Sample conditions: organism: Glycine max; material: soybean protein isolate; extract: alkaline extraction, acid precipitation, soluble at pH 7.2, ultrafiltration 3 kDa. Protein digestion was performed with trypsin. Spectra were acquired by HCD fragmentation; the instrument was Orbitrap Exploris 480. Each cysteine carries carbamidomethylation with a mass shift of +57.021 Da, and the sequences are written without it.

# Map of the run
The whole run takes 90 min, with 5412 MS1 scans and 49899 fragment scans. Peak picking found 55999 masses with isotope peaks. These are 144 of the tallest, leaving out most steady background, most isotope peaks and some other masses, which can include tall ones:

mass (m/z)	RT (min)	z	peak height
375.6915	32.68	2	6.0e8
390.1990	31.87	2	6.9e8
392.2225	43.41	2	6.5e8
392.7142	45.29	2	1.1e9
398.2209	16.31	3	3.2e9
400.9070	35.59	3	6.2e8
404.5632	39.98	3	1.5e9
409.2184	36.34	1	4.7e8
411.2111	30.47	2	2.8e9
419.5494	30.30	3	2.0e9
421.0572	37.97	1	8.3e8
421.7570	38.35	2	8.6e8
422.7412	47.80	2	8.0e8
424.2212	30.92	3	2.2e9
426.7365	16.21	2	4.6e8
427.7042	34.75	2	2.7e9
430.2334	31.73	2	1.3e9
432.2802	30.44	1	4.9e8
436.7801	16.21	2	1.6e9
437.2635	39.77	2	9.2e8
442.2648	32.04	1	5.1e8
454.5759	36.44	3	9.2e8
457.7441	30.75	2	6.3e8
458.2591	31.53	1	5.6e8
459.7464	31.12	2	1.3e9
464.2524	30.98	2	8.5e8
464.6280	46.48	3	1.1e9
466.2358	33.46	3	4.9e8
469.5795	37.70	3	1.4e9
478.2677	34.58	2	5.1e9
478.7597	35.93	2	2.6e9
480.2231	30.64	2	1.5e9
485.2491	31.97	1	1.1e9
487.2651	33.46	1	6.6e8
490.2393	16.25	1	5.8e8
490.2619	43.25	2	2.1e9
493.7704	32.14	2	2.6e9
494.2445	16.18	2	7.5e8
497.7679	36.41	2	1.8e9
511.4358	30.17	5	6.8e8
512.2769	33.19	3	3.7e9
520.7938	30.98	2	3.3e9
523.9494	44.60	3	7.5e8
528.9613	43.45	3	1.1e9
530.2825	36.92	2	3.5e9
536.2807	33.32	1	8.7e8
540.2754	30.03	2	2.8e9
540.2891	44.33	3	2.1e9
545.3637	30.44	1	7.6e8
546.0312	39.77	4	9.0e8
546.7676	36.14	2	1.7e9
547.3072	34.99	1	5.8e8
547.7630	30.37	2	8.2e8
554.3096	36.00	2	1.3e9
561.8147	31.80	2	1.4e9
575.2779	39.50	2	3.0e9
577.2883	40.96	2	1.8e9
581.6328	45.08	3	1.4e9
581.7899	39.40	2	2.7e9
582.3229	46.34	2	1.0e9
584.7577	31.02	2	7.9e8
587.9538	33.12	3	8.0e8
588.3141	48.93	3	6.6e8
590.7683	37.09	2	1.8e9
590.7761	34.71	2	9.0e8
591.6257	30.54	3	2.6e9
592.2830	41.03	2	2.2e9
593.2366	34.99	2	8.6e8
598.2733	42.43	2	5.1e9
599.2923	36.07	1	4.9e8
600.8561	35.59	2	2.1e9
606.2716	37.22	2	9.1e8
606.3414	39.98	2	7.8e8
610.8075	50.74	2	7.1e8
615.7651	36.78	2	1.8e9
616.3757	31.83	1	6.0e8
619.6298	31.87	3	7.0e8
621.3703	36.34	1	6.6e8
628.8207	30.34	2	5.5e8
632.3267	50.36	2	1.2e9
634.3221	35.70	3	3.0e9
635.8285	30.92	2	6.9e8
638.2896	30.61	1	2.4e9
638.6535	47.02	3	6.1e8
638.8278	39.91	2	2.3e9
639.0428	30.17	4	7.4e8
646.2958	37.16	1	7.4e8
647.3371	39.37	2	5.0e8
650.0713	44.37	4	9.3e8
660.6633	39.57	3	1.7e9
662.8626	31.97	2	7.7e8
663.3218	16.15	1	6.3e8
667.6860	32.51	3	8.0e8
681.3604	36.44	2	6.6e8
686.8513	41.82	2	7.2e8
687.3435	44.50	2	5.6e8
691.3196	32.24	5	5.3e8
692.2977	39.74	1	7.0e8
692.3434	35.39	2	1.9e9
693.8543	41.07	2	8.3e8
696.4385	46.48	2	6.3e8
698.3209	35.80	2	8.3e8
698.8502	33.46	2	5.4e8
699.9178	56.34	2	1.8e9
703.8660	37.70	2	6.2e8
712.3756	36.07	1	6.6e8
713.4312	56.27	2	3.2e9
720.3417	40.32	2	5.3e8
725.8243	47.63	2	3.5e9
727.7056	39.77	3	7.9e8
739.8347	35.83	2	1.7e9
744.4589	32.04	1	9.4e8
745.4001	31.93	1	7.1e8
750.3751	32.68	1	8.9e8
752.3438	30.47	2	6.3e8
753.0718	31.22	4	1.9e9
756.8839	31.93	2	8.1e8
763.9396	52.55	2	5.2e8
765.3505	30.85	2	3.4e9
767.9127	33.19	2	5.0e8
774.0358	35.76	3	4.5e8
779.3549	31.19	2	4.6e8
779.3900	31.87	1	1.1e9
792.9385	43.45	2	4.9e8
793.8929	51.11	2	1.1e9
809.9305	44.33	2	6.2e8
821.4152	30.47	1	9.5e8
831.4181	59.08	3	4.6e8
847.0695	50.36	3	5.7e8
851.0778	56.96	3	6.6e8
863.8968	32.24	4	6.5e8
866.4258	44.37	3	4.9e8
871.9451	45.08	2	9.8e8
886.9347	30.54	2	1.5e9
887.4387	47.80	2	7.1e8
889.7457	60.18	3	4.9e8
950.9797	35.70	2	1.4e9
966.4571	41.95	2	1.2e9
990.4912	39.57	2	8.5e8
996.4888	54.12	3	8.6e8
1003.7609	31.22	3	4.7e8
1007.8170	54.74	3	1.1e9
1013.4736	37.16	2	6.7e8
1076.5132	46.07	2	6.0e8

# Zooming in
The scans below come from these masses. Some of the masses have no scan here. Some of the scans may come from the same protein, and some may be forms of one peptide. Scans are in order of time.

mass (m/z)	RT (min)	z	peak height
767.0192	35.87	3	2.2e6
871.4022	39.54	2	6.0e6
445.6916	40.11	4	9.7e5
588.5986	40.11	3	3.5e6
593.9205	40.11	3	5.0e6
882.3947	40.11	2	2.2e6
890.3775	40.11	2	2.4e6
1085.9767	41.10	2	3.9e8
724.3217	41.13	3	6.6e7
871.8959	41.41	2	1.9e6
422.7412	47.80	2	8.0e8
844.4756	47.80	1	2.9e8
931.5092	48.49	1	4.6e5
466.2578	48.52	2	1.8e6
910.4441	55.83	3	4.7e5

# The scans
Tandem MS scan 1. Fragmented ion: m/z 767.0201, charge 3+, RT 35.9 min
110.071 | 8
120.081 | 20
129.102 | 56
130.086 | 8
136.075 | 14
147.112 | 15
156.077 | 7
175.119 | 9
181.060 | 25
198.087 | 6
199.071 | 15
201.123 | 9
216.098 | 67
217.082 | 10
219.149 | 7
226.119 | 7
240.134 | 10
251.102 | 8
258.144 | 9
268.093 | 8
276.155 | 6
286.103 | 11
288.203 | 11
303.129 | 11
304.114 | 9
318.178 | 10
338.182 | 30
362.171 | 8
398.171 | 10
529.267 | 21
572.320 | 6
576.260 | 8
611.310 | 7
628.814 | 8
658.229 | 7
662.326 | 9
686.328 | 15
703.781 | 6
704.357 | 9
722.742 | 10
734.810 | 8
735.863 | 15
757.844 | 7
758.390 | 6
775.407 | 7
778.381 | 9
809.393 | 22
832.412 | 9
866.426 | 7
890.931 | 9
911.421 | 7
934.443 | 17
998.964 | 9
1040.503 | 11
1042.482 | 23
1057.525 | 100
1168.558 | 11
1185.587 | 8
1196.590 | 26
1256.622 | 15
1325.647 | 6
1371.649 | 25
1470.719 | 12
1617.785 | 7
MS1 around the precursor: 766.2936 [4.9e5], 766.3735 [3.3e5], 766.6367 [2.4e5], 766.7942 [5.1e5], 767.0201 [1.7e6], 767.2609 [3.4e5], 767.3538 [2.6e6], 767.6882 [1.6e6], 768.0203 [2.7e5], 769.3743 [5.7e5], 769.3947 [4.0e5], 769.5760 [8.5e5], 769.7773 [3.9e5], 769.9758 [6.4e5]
Proposed sequence: SQSESYFVDAQPQQKEEGNK
P(correct): 0.99
Peak identities: imm F at 120.08, y1-H2O at 129.10, y1-NH3 at 130.09, imm Y at 136.08, y1 at 147.11, b2-H2O at 198.09, b2-NH3 at 199.07, b2 at 216.10, internal SE at 217.08, internal QP at 226.12, internal KE-H2O at 240.13, internal SY at 251.10, internal KE at 258.14, b3-NH3 at 286.10, b3 at 303.13, internal SES at 304.11, y3 at 318.18, internal FVD at 362.17, internal SYF at 398.17, y9++ at 529.27, y5 at 576.26, internal PQQKE at 611.31, y11++ at 628.81, y12++ at 686.33, y6 at 704.36, y13++ at 735.86, y14++ at 809.39, y7 at 832.41, y15++ at 890.93, y16++ at 934.44, y17++ at 998.96, y9-NH3 at 1040.50, y18++ at 1042.48, y9 at 1057.53, y10-NH3 at 1168.56, y10 at 1185.59, y11 at 1256.62, y12 at 1371.65, y13 at 1470.72, y14 at 1617.79

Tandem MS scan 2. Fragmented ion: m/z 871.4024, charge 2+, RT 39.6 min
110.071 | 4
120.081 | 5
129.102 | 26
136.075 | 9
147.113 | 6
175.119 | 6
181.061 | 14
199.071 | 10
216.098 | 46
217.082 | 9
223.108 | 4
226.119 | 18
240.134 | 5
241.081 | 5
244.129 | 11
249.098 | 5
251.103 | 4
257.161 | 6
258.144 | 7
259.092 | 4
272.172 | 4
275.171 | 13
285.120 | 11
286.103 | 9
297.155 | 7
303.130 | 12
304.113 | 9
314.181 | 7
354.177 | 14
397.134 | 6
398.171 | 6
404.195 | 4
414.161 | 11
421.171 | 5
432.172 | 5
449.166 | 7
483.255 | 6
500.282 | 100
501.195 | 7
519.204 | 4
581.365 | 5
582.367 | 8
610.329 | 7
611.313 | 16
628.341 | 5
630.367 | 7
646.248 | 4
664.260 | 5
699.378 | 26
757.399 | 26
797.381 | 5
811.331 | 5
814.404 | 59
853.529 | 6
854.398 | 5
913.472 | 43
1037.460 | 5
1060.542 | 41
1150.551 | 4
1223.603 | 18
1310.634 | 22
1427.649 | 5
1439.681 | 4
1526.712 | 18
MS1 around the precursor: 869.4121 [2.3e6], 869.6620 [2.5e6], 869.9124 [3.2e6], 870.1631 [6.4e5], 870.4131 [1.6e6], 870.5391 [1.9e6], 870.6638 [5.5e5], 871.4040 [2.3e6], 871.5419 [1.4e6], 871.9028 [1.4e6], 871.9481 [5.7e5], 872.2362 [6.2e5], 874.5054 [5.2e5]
Against scan 1, this peptide measures about 557.25 Da lighter. Recurring here: scan 1's b2, b3 and y1. Moved by the same mass: that scan's y7 to 275.17 (y2 here), y9 to 500.28 (y4 here), y10 to 628.34 (y5 here), y11 to 699.38 (y6 here), y12 to 814.40 (y7 here).
Proposed sequence: SQSESYFVDAQPQQK
P(correct): 0.99
Peak identities: imm F at 120.08, y1-H2O at 129.10, imm Y at 136.08, y1 at 147.11, b2-NH3 at 199.07, b2 at 216.10, internal SE at 217.08, internal SY-CO at 223.11, internal QP at 226.12, internal SY at 251.10, y2-H2O at 257.16, y2-NH3 at 258.14, y2 at 275.17, b3-H2O at 285.12, b3-NH3 at 286.10, internal AQP at 297.16, b3 at 303.13, internal SES at 304.11, internal QPQ at 354.18, internal SYF at 398.17, b4-H2O at 414.16, b4 at 432.17, y4-NH3 at 483.26, y4 at 500.28, b5-H2O at 501.20, b5 at 519.20, y5-NH3 at 611.31, y5 at 628.34, b6-H2O at 664.26, y6 at 699.38, y7-NH3 at 797.38, b7-H2O at 811.33, y7 at 814.40, y8 at 913.47, y9 at 1060.54, y10 at 1223.60, y11 at 1310.63, y12 at 1439.68, y13 at 1526.71

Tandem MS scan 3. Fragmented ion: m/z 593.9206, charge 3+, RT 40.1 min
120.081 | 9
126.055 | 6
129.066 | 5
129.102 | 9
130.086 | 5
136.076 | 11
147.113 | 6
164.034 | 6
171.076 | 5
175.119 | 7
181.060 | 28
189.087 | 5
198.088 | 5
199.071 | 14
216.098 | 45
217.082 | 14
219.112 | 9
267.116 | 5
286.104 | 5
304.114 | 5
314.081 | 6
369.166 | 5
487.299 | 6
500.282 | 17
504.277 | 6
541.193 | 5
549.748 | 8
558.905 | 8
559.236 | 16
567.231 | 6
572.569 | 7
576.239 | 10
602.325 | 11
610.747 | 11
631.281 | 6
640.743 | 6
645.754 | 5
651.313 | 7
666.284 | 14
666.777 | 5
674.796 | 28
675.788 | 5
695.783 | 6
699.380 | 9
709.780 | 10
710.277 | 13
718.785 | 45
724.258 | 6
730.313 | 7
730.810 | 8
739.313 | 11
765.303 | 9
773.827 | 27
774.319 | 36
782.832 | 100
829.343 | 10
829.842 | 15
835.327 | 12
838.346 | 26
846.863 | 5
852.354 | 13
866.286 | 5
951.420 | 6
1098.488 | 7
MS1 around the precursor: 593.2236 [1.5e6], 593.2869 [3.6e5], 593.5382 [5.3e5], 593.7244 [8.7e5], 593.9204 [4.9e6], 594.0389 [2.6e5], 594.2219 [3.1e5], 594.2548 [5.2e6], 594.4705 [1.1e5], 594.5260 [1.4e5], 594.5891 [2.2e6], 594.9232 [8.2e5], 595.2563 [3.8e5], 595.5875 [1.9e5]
Against scan 2, the neutral mass is about 37.95 Da heavier. The peaks in common include scan 2's b2, y1, y4 and y6. Shifted by that mass: that scan's y7 to 852.35, y8 to 951.42, y9 to 1098.49.
Proposed sequence: SQSESYFVDAQPQQK with a calcium ion in place of two protons (+37.947 Da) (unlocalised)
P(correct): 0.90
Peak identities: imm F at 120.08, y1-H2O at 129.10, y1-NH3 at 130.09, imm Y at 136.08, y1 at 147.11, internal SE-CO at 189.09, b2-H2O at 198.09, b2-NH3 at 199.07, b2 at 216.10, internal SE at 217.08, b3-NH3 at 286.10, internal SES at 304.11, y4 at 500.28, y9++ at 549.75, y10++ at 631.28, y11-NH3++ at 666.28, y11++ at 674.80, y6 at 699.38, y12-H2O++ at 730.31, y12-NH3++ at 730.81, y12++ at 739.31, y13-H2O++ at 773.83, y13-NH3++ at 774.32, y13++ at 782.83, b7 at 829.34, y7-NH3 at 835.33, y14-NH3++ at 838.35, y14++ at 846.86, y7 at 852.35, y8 at 951.42, y9 at 1098.49

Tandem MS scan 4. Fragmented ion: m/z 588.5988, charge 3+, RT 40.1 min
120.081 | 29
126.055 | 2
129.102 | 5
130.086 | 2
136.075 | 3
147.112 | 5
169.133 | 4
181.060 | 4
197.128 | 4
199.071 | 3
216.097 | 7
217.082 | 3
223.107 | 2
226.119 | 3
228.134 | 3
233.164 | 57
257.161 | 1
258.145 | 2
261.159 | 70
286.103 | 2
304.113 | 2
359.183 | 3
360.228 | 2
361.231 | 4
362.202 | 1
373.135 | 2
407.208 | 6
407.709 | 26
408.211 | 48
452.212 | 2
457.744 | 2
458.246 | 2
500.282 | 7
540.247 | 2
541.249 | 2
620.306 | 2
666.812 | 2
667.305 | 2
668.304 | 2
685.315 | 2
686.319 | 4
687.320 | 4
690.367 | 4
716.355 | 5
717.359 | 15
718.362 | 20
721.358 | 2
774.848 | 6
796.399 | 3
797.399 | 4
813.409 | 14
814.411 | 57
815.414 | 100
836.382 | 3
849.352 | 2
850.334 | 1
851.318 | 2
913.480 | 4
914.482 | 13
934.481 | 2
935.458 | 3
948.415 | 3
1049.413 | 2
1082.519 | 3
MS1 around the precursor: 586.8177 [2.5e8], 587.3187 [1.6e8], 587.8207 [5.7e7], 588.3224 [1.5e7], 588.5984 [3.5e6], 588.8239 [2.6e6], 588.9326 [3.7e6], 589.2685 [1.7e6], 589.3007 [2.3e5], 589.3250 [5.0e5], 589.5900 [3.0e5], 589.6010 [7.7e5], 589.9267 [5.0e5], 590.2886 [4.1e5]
Proposed sequence: no peptide assigned

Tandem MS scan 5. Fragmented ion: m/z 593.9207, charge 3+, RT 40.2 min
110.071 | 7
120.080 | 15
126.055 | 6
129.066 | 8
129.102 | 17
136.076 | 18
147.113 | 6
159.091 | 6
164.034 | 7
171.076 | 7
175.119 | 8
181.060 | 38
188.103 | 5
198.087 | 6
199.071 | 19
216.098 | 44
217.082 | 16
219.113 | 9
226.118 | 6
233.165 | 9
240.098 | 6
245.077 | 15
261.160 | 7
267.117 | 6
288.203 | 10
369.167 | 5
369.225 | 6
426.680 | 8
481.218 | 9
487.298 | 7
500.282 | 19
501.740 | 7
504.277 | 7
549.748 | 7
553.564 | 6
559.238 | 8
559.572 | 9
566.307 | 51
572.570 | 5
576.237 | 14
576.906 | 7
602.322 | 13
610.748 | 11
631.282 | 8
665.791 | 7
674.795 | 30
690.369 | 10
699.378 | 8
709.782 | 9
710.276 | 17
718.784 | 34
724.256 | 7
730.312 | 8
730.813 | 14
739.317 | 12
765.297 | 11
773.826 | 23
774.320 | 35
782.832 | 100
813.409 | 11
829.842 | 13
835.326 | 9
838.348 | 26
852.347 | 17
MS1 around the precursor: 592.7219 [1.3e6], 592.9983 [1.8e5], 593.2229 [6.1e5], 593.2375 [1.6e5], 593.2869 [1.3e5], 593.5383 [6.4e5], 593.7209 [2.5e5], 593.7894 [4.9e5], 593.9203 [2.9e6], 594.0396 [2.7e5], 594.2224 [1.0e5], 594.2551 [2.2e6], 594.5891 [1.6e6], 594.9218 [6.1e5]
The same precursor as scan 3 and at about the same time. Recurring here: scan 3's y4, y6, y7, y9++, y10++, y11++, y12++ and y13++.
Proposed sequence: SQSESYFVDAQPQQK plus a calcium ion in place of two protons (+37.947 Da), site not determined
P(correct): 0.90
Peak identities: imm F at 120.08, y1-H2O at 129.10, imm Y at 136.08, y1 at 147.11, a2 at 188.10, b2-H2O at 198.09, b2-NH3 at 199.07, b2 at 216.10, internal SE at 217.08, internal QP at 226.12, y7++ at 426.68, y4 at 500.28, y9++ at 549.75, y10++ at 631.28, y11-H2O++ at 665.79, y11++ at 674.80, y6 at 699.38, y12-H2O++ at 730.31, y12-H2O++ isotope at 730.81, y12++ at 739.32, y13-H2O++ at 773.83, y13-NH3++ at 774.32, y13++ at 782.83, y7-NH3 at 835.33, y14-NH3++ at 838.35, y7 at 852.35

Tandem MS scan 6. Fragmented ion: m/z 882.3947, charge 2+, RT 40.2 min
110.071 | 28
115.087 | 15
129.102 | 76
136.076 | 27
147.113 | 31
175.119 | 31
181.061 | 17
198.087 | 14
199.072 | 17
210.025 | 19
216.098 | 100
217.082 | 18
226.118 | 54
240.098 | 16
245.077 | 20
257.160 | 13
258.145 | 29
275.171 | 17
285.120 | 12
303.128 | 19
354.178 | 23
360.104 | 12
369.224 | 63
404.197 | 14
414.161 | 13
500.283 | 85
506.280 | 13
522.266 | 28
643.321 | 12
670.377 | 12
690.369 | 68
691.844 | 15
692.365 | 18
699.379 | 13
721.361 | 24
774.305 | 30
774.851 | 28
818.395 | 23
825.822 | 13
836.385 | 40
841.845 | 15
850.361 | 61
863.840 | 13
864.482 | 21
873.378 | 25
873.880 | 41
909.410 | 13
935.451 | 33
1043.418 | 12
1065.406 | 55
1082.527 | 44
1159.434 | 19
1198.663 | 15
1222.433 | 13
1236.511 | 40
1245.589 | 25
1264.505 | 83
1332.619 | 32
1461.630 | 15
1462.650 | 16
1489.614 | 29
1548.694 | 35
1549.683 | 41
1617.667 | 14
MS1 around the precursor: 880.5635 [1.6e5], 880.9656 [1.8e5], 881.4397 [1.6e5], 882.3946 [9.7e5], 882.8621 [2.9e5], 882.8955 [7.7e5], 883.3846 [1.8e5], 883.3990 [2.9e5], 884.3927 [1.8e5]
Relative to scan 2, this peptide measures about 21.98 Da heavier. Recurring here: scan 2's b2, b3, y1, y2, y4 and y6. Shifted by that mass: that scan's y7 to 836.39, y8 to 935.45, y9 to 1082.53, y10 to 1245.59, y11 to 1332.62.
Proposed sequence: SQSESYFVDAQPQQK and a sodium ion in place of a proton (+21.982 Da), position not fixed by the fragments
P(correct): 0.90
Peak identities: y1-H2O at 129.10, imm Y at 136.08, y1 at 147.11, b2-H2O at 198.09, b2-NH3 at 199.07, b2 at 216.10, internal SE at 217.08, internal QP at 226.12, y2-H2O at 257.16, y2-NH3 at 258.15, y2 at 275.17, b3-H2O at 285.12, b3 at 303.13, internal QPQ at 354.18, b4-H2O at 414.16, y4 at 500.28, y6 at 699.38, y13++ at 774.85, y7 at 836.39, prec-NH3++ at 873.88, y8 at 935.45, b9 at 1065.41, y9 at 1082.53, a11 at 1236.51, y10 at 1245.59, b11 at 1264.51, y11 at 1332.62, a13 at 1461.63, b13 at 1489.61, y13 at 1548.69, b14 at 1617.67

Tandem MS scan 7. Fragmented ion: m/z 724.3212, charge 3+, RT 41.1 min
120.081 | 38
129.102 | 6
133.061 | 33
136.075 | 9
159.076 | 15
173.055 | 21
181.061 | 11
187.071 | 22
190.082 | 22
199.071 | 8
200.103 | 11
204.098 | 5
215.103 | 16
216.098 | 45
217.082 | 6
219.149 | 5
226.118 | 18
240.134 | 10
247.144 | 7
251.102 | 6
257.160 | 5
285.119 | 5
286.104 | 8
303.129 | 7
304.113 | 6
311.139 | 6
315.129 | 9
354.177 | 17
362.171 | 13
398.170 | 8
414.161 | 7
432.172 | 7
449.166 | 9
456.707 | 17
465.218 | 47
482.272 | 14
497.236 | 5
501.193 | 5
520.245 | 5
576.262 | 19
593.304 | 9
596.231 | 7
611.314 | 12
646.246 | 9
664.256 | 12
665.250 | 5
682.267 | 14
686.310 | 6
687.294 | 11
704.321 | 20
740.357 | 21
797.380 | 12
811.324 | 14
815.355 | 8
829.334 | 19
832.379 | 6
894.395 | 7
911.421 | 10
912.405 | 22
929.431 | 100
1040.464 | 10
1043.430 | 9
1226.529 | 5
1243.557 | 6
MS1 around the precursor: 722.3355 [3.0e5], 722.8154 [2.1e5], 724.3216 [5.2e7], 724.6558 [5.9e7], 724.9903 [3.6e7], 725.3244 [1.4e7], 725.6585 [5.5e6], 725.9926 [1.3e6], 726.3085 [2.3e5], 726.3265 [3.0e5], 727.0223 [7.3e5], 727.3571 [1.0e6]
Relative to scan 1, this peptide measures about 128.10 Da lighter. Shared peaks include that scan's b2 and b3. Moved by the same mass, divided by the ion's charge: that scan's y3 to 190.08 (y2 here), y6 to 576.26 (y5 here), y7 to 704.32 (y6 here), y9 to 929.43 (y8 here), y9++ to 465.22 (y8++ here).
Proposed sequence: SQSESYFVDAQPQQKEEGN
P(correct): 0.99
Peak identities: imm F at 120.08, y1 at 133.06, imm Y at 136.08, internal DA-CO at 159.08, y2-NH3 at 173.06, internal DA at 187.07, y2 at 190.08, b2-NH3 at 199.07, internal AQ at 200.10, internal VD at 215.10, b2 at 216.10, internal SE at 217.08, internal FV-CO at 219.15, internal QP at 226.12, internal FV at 247.14, internal SY at 251.10, internal QK at 257.16, b3-H2O at 285.12, b3-NH3 at 286.10, b3 at 303.13, internal SES at 304.11, internal YF at 311.14, internal DAQ at 315.13, internal QPQ at 354.18, internal FVD at 362.17, internal SYF at 398.17, b4-H2O at 414.16, b4 at 432.17, y8-NH3++ at 456.71, y8++ at 465.22, internal PQQK at 482.27, internal SYFV at 497.24, b5-H2O at 501.19, y9-H2O++ at 520.25, y5 at 576.26, internal PQQKE at 611.31, b6-H2O at 664.26, b6 at 682.27, y6-H2O at 686.31, y6-NH3 at 687.29, y6 at 704.32, internal PQQKEE at 740.36, b7-H2O at 811.32, y7-NH3 at 815.36, b7 at 829.33, y7 at 832.38, y8-H2O at 911.42, y8-NH3 at 912.41, y8 at 929.43, y9-NH3 at 1040.46, b9 at 1043.43, y11-NH3 at 1226.53, y11 at 1243.56

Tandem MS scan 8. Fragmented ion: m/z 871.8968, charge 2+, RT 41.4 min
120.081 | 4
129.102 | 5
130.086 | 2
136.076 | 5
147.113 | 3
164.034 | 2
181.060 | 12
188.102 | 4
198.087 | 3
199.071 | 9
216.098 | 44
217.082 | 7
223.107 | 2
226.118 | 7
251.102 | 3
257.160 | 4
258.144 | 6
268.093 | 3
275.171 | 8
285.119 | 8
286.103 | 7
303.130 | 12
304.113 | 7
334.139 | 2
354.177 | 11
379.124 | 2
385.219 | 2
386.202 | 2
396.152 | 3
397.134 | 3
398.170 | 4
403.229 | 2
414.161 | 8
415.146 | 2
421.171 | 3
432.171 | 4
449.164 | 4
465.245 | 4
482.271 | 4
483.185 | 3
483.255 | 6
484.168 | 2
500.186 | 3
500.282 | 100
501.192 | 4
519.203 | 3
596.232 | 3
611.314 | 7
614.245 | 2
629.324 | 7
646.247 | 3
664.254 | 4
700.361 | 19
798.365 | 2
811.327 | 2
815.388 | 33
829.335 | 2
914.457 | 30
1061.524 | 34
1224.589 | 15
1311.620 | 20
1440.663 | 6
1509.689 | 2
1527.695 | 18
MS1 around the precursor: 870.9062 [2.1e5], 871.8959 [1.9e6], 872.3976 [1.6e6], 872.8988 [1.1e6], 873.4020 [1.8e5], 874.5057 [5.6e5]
Relative to scan 2, this peptide measures about 0.99 Da heavier. The peaks in common include that scan's b2, b3, b4, b5, y1, y2 and y4. Moved by the same mass: that scan's y5 to 629.32, y6 to 700.36, y7 to 815.39, y8 to 914.46, y9 to 1061.52.
Proposed sequence: SQSESYFVDAQ(+0.98)PQQK
P(correct): 0.99
Peak identities: imm F at 120.08, y1-H2O at 129.10, y1-NH3 at 130.09, imm Y at 136.08, y1 at 147.11, a2 at 188.10, b2-H2O at 198.09, b2-NH3 at 199.07, b2 at 216.10, internal SE at 217.08, internal SY-CO at 223.11, internal PQ at 226.12, internal SY at 251.10, y2-H2O at 257.16, y2-NH3 at 258.14, y2 at 275.17, b3-H2O at 285.12, b3-NH3 at 286.10, b3 at 303.13, internal SES at 304.11, internal PQQ at 354.18, y3-H2O at 385.22, y3-NH3 at 386.20, internal SYF at 398.17, y3 at 403.23, b4-H2O at 414.16, b4-NH3 at 415.15, b4 at 432.17, y4-H2O at 482.27, y4-NH3 at 483.26, y4 at 500.28, b5-H2O at 501.19, b5 at 519.20, y5 at 629.32, b6-H2O at 664.25, y6 at 700.36, y7-NH3 at 798.37, b7-H2O at 811.33, y7 at 815.39, b7 at 829.34, y8 at 914.46, y9 at 1061.52, y10 at 1224.59, y11 at 1311.62, y12 at 1440.66, y13-H2O at 1509.69, y13 at 1527.70

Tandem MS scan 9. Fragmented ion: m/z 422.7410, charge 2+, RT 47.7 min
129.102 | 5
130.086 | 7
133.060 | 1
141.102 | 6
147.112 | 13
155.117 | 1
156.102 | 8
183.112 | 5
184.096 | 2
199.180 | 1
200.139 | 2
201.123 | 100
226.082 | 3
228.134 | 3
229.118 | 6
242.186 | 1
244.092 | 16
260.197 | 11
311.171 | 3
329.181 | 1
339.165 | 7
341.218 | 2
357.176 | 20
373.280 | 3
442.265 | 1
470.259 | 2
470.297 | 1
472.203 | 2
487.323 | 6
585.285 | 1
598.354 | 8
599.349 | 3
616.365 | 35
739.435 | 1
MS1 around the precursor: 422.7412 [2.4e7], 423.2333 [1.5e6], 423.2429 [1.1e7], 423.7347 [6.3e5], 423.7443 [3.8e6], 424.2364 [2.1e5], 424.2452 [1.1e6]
Proposed sequence: DIENLIK
P(correct): 0.99
Peak identities: y1-H2O at 129.10, y1-NH3 at 130.09, y1 at 147.11, internal NL-CO at 200.14, a2 at 201.12, internal EN-H2O at 226.08, internal NL at 228.13, b2 at 229.12, y2-H2O at 242.19, internal EN at 244.09, y2 at 260.20, internal IEN-H2O at 339.17, internal NLI at 341.22, internal IEN at 357.18, y3 at 373.28, internal IENL at 470.26, y4-NH3 at 470.30, b4 at 472.20, y4 at 487.32, b5 at 585.29, y5-H2O at 598.35, y5 at 616.37

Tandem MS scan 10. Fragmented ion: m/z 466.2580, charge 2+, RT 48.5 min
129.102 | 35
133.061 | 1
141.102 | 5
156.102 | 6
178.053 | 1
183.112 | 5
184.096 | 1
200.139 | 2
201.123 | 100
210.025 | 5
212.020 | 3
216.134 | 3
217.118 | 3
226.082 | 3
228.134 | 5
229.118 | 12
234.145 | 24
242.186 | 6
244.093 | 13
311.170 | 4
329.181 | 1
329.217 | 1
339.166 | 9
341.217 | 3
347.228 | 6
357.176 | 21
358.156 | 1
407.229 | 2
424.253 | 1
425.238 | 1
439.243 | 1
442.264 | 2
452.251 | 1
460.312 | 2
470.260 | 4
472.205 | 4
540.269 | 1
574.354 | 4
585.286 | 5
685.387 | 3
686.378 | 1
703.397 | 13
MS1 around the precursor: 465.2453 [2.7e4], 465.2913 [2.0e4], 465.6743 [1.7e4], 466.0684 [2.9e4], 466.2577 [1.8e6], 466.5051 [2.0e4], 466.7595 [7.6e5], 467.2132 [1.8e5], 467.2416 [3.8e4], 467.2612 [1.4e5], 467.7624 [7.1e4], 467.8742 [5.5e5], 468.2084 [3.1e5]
Relative to scan 9, this peptide measures about 87.03 Da heavier. The peaks in common include that scan's b2, b4 and b5. Moved by the same mass: scan 9's y1 to 234.15 (y2 here), y2 to 347.23 (y3 here), y3 to 460.31 (y4 here), y4 to 574.35 (y5 here), y5 to 703.40 (y6 here).
Proposed sequence: DIENLIKS
P(correct): 0.99
Peak identities: internal NL-CO at 200.14, a2 at 201.12, y2-H2O at 216.13, y2-NH3 at 217.12, internal EN-H2O at 226.08, internal NL at 228.13, b2 at 229.12, y2 at 234.15, internal IK at 242.19, internal EN at 244.09, y3-H2O at 329.22, internal IEN-H2O at 339.17, internal NLI at 341.22, y3 at 347.23, internal IEN at 357.18, b3 at 358.16, y4 at 460.31, internal IENL at 470.26, b4 at 472.21, y5 at 574.35, b5 at 585.29, y6-H2O at 685.39, y6 at 703.40

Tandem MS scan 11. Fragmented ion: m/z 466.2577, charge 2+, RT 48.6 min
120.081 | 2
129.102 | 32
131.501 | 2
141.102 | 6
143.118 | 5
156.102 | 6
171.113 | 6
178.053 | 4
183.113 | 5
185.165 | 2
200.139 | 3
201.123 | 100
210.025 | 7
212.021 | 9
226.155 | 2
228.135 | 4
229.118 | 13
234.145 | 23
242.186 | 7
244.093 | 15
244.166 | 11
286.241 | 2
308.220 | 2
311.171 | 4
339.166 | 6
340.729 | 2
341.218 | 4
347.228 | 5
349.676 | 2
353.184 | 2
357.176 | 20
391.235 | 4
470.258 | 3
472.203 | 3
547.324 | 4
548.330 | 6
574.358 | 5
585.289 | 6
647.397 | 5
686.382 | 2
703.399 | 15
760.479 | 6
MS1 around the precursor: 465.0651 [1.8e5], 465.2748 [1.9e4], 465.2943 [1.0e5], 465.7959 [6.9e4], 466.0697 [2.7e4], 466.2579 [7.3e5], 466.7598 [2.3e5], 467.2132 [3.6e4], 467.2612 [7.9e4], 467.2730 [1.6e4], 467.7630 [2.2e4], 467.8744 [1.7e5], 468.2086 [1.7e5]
The same precursor as scan 10 and at about the same time. Shared peaks include that scan's b2, b4, b5, y2, y3, y5 and y6.
Proposed sequence: DIENLIKS
P(correct): 0.98
Peak identities: internal NL-CO at 200.14, a2 at 201.12, internal NL at 228.14, b2 at 229.12, y2 at 234.15, internal IK at 242.19, internal EN at 244.09, internal IEN-H2O at 339.17, internal NLI at 341.22, y3 at 347.23, internal IEN at 357.18, internal IENL at 470.26, b4 at 472.20, y5 at 574.36, b5 at 585.29, y6 at 703.40

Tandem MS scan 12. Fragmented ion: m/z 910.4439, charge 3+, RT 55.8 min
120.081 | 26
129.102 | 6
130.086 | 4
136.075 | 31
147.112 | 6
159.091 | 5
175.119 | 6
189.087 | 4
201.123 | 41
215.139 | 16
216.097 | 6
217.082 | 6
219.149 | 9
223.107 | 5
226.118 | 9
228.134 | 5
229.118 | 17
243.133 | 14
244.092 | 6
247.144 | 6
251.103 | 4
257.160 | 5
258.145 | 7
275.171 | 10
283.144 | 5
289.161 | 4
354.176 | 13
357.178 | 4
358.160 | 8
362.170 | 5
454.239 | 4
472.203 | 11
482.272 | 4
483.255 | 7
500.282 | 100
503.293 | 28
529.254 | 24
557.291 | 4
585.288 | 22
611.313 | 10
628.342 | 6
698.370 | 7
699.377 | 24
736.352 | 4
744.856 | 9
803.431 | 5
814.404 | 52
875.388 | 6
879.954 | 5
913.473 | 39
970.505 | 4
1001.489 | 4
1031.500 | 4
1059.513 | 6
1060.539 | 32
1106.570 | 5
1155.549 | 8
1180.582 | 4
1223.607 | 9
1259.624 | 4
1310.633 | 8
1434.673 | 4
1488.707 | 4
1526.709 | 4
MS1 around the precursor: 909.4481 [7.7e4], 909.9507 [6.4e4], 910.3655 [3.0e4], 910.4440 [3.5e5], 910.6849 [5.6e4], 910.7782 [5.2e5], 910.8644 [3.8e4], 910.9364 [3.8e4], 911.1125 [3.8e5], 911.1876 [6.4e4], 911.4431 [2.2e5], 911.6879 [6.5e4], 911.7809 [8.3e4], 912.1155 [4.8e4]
Relative to scan 2, the neutral mass is about 987.52 Da heavier. Recurring here: that scan's y5, y6, y7, y8, y9, y10, y11 and y13.
Proposed sequence: DIENLIK(+162.05)SQSESYFVDAQPQQK
P(correct): 0.90
Peak identities: imm F at 120.08, y1-H2O at 129.10, y1-NH3 at 130.09, imm Y at 136.08, y1 at 147.11, internal SE-CO at 189.09, a2 at 201.12, internal IE-CO at 215.14, internal SQ at 216.10, internal SE at 217.08, internal FV-CO at 219.15, internal SY-CO at 223.11, internal QP at 226.12, internal NL at 228.13, b2 at 229.12, internal IE at 243.13, internal EN at 244.09, internal FV at 247.14, internal SY at 251.10, y2-H2O at 257.16, y2-NH3 at 258.15, y2 at 275.17, internal QPQ at 354.18, internal IEN at 357.18, b3 at 358.16, internal FVD at 362.17, b4 at 472.20, y4-H2O at 482.27, y4-NH3 at 483.26, y4 at 500.28, a5 at 557.29, b5 at 585.29, y5-NH3 at 611.31, y5 at 628.34, b6 at 698.37, y6 at 699.38, b12-H2O++ at 744.86, y7 at 814.40, y8 at 913.47, b7-H2O at 970.51, y9 at 1060.54, y10 at 1223.61, y11 at 1310.63, b12-H2O at 1488.71, y13 at 1526.71

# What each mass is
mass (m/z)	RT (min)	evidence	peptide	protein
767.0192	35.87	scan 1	SQSESYFVDAQPQQKEEGNK	CG-1
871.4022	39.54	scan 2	SQSESYFVDAQPQQK	CG-1
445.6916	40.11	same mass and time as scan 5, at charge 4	SQSESYFVDAQPQQK plus a calcium ion in place of two protons (+37.947 Da), site not determined	CG-1
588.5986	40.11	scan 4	unassigned	-
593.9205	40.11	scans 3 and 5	SQSESYFVDAQPQQK with a calcium ion in place of two protons (+37.947 Da) (unlocalised)	CG-1
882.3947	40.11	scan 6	SQSESYFVDAQPQQK + a sodium ion in place of a proton (+21.982 Da) (site open)	CG-1
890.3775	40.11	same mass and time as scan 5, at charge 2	SQSESYFVDAQPQQK plus a calcium ion in place of two protons (+37.947 Da), site not determined	CG-1
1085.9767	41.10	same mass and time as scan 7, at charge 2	SQSESYFVDAQPQQKEEGN	CG-1
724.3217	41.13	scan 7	SQSESYFVDAQPQQKEEGN	CG-1
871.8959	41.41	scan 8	SQSESYFVDAQ(+0.98)PQQK	CG-1
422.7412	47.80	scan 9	DIENLIK	CG-1
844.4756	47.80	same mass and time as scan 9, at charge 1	DIENLIK	CG-1
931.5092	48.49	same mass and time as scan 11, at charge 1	DIENLIKS	CG-1
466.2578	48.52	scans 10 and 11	DIENLIKS	CG-1
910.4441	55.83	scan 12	DIENLIK(+162.05)SQSESYFVDAQPQQK	CG-1

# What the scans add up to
- Scans 1, 2, 3, 5, 6, 7, 8, 9, 10, 11 and 12: 6 peptides of Beta-conglycinin alpha' subunit (CG-1, P11827). These scans cover residues 581-607 of its 621 residues.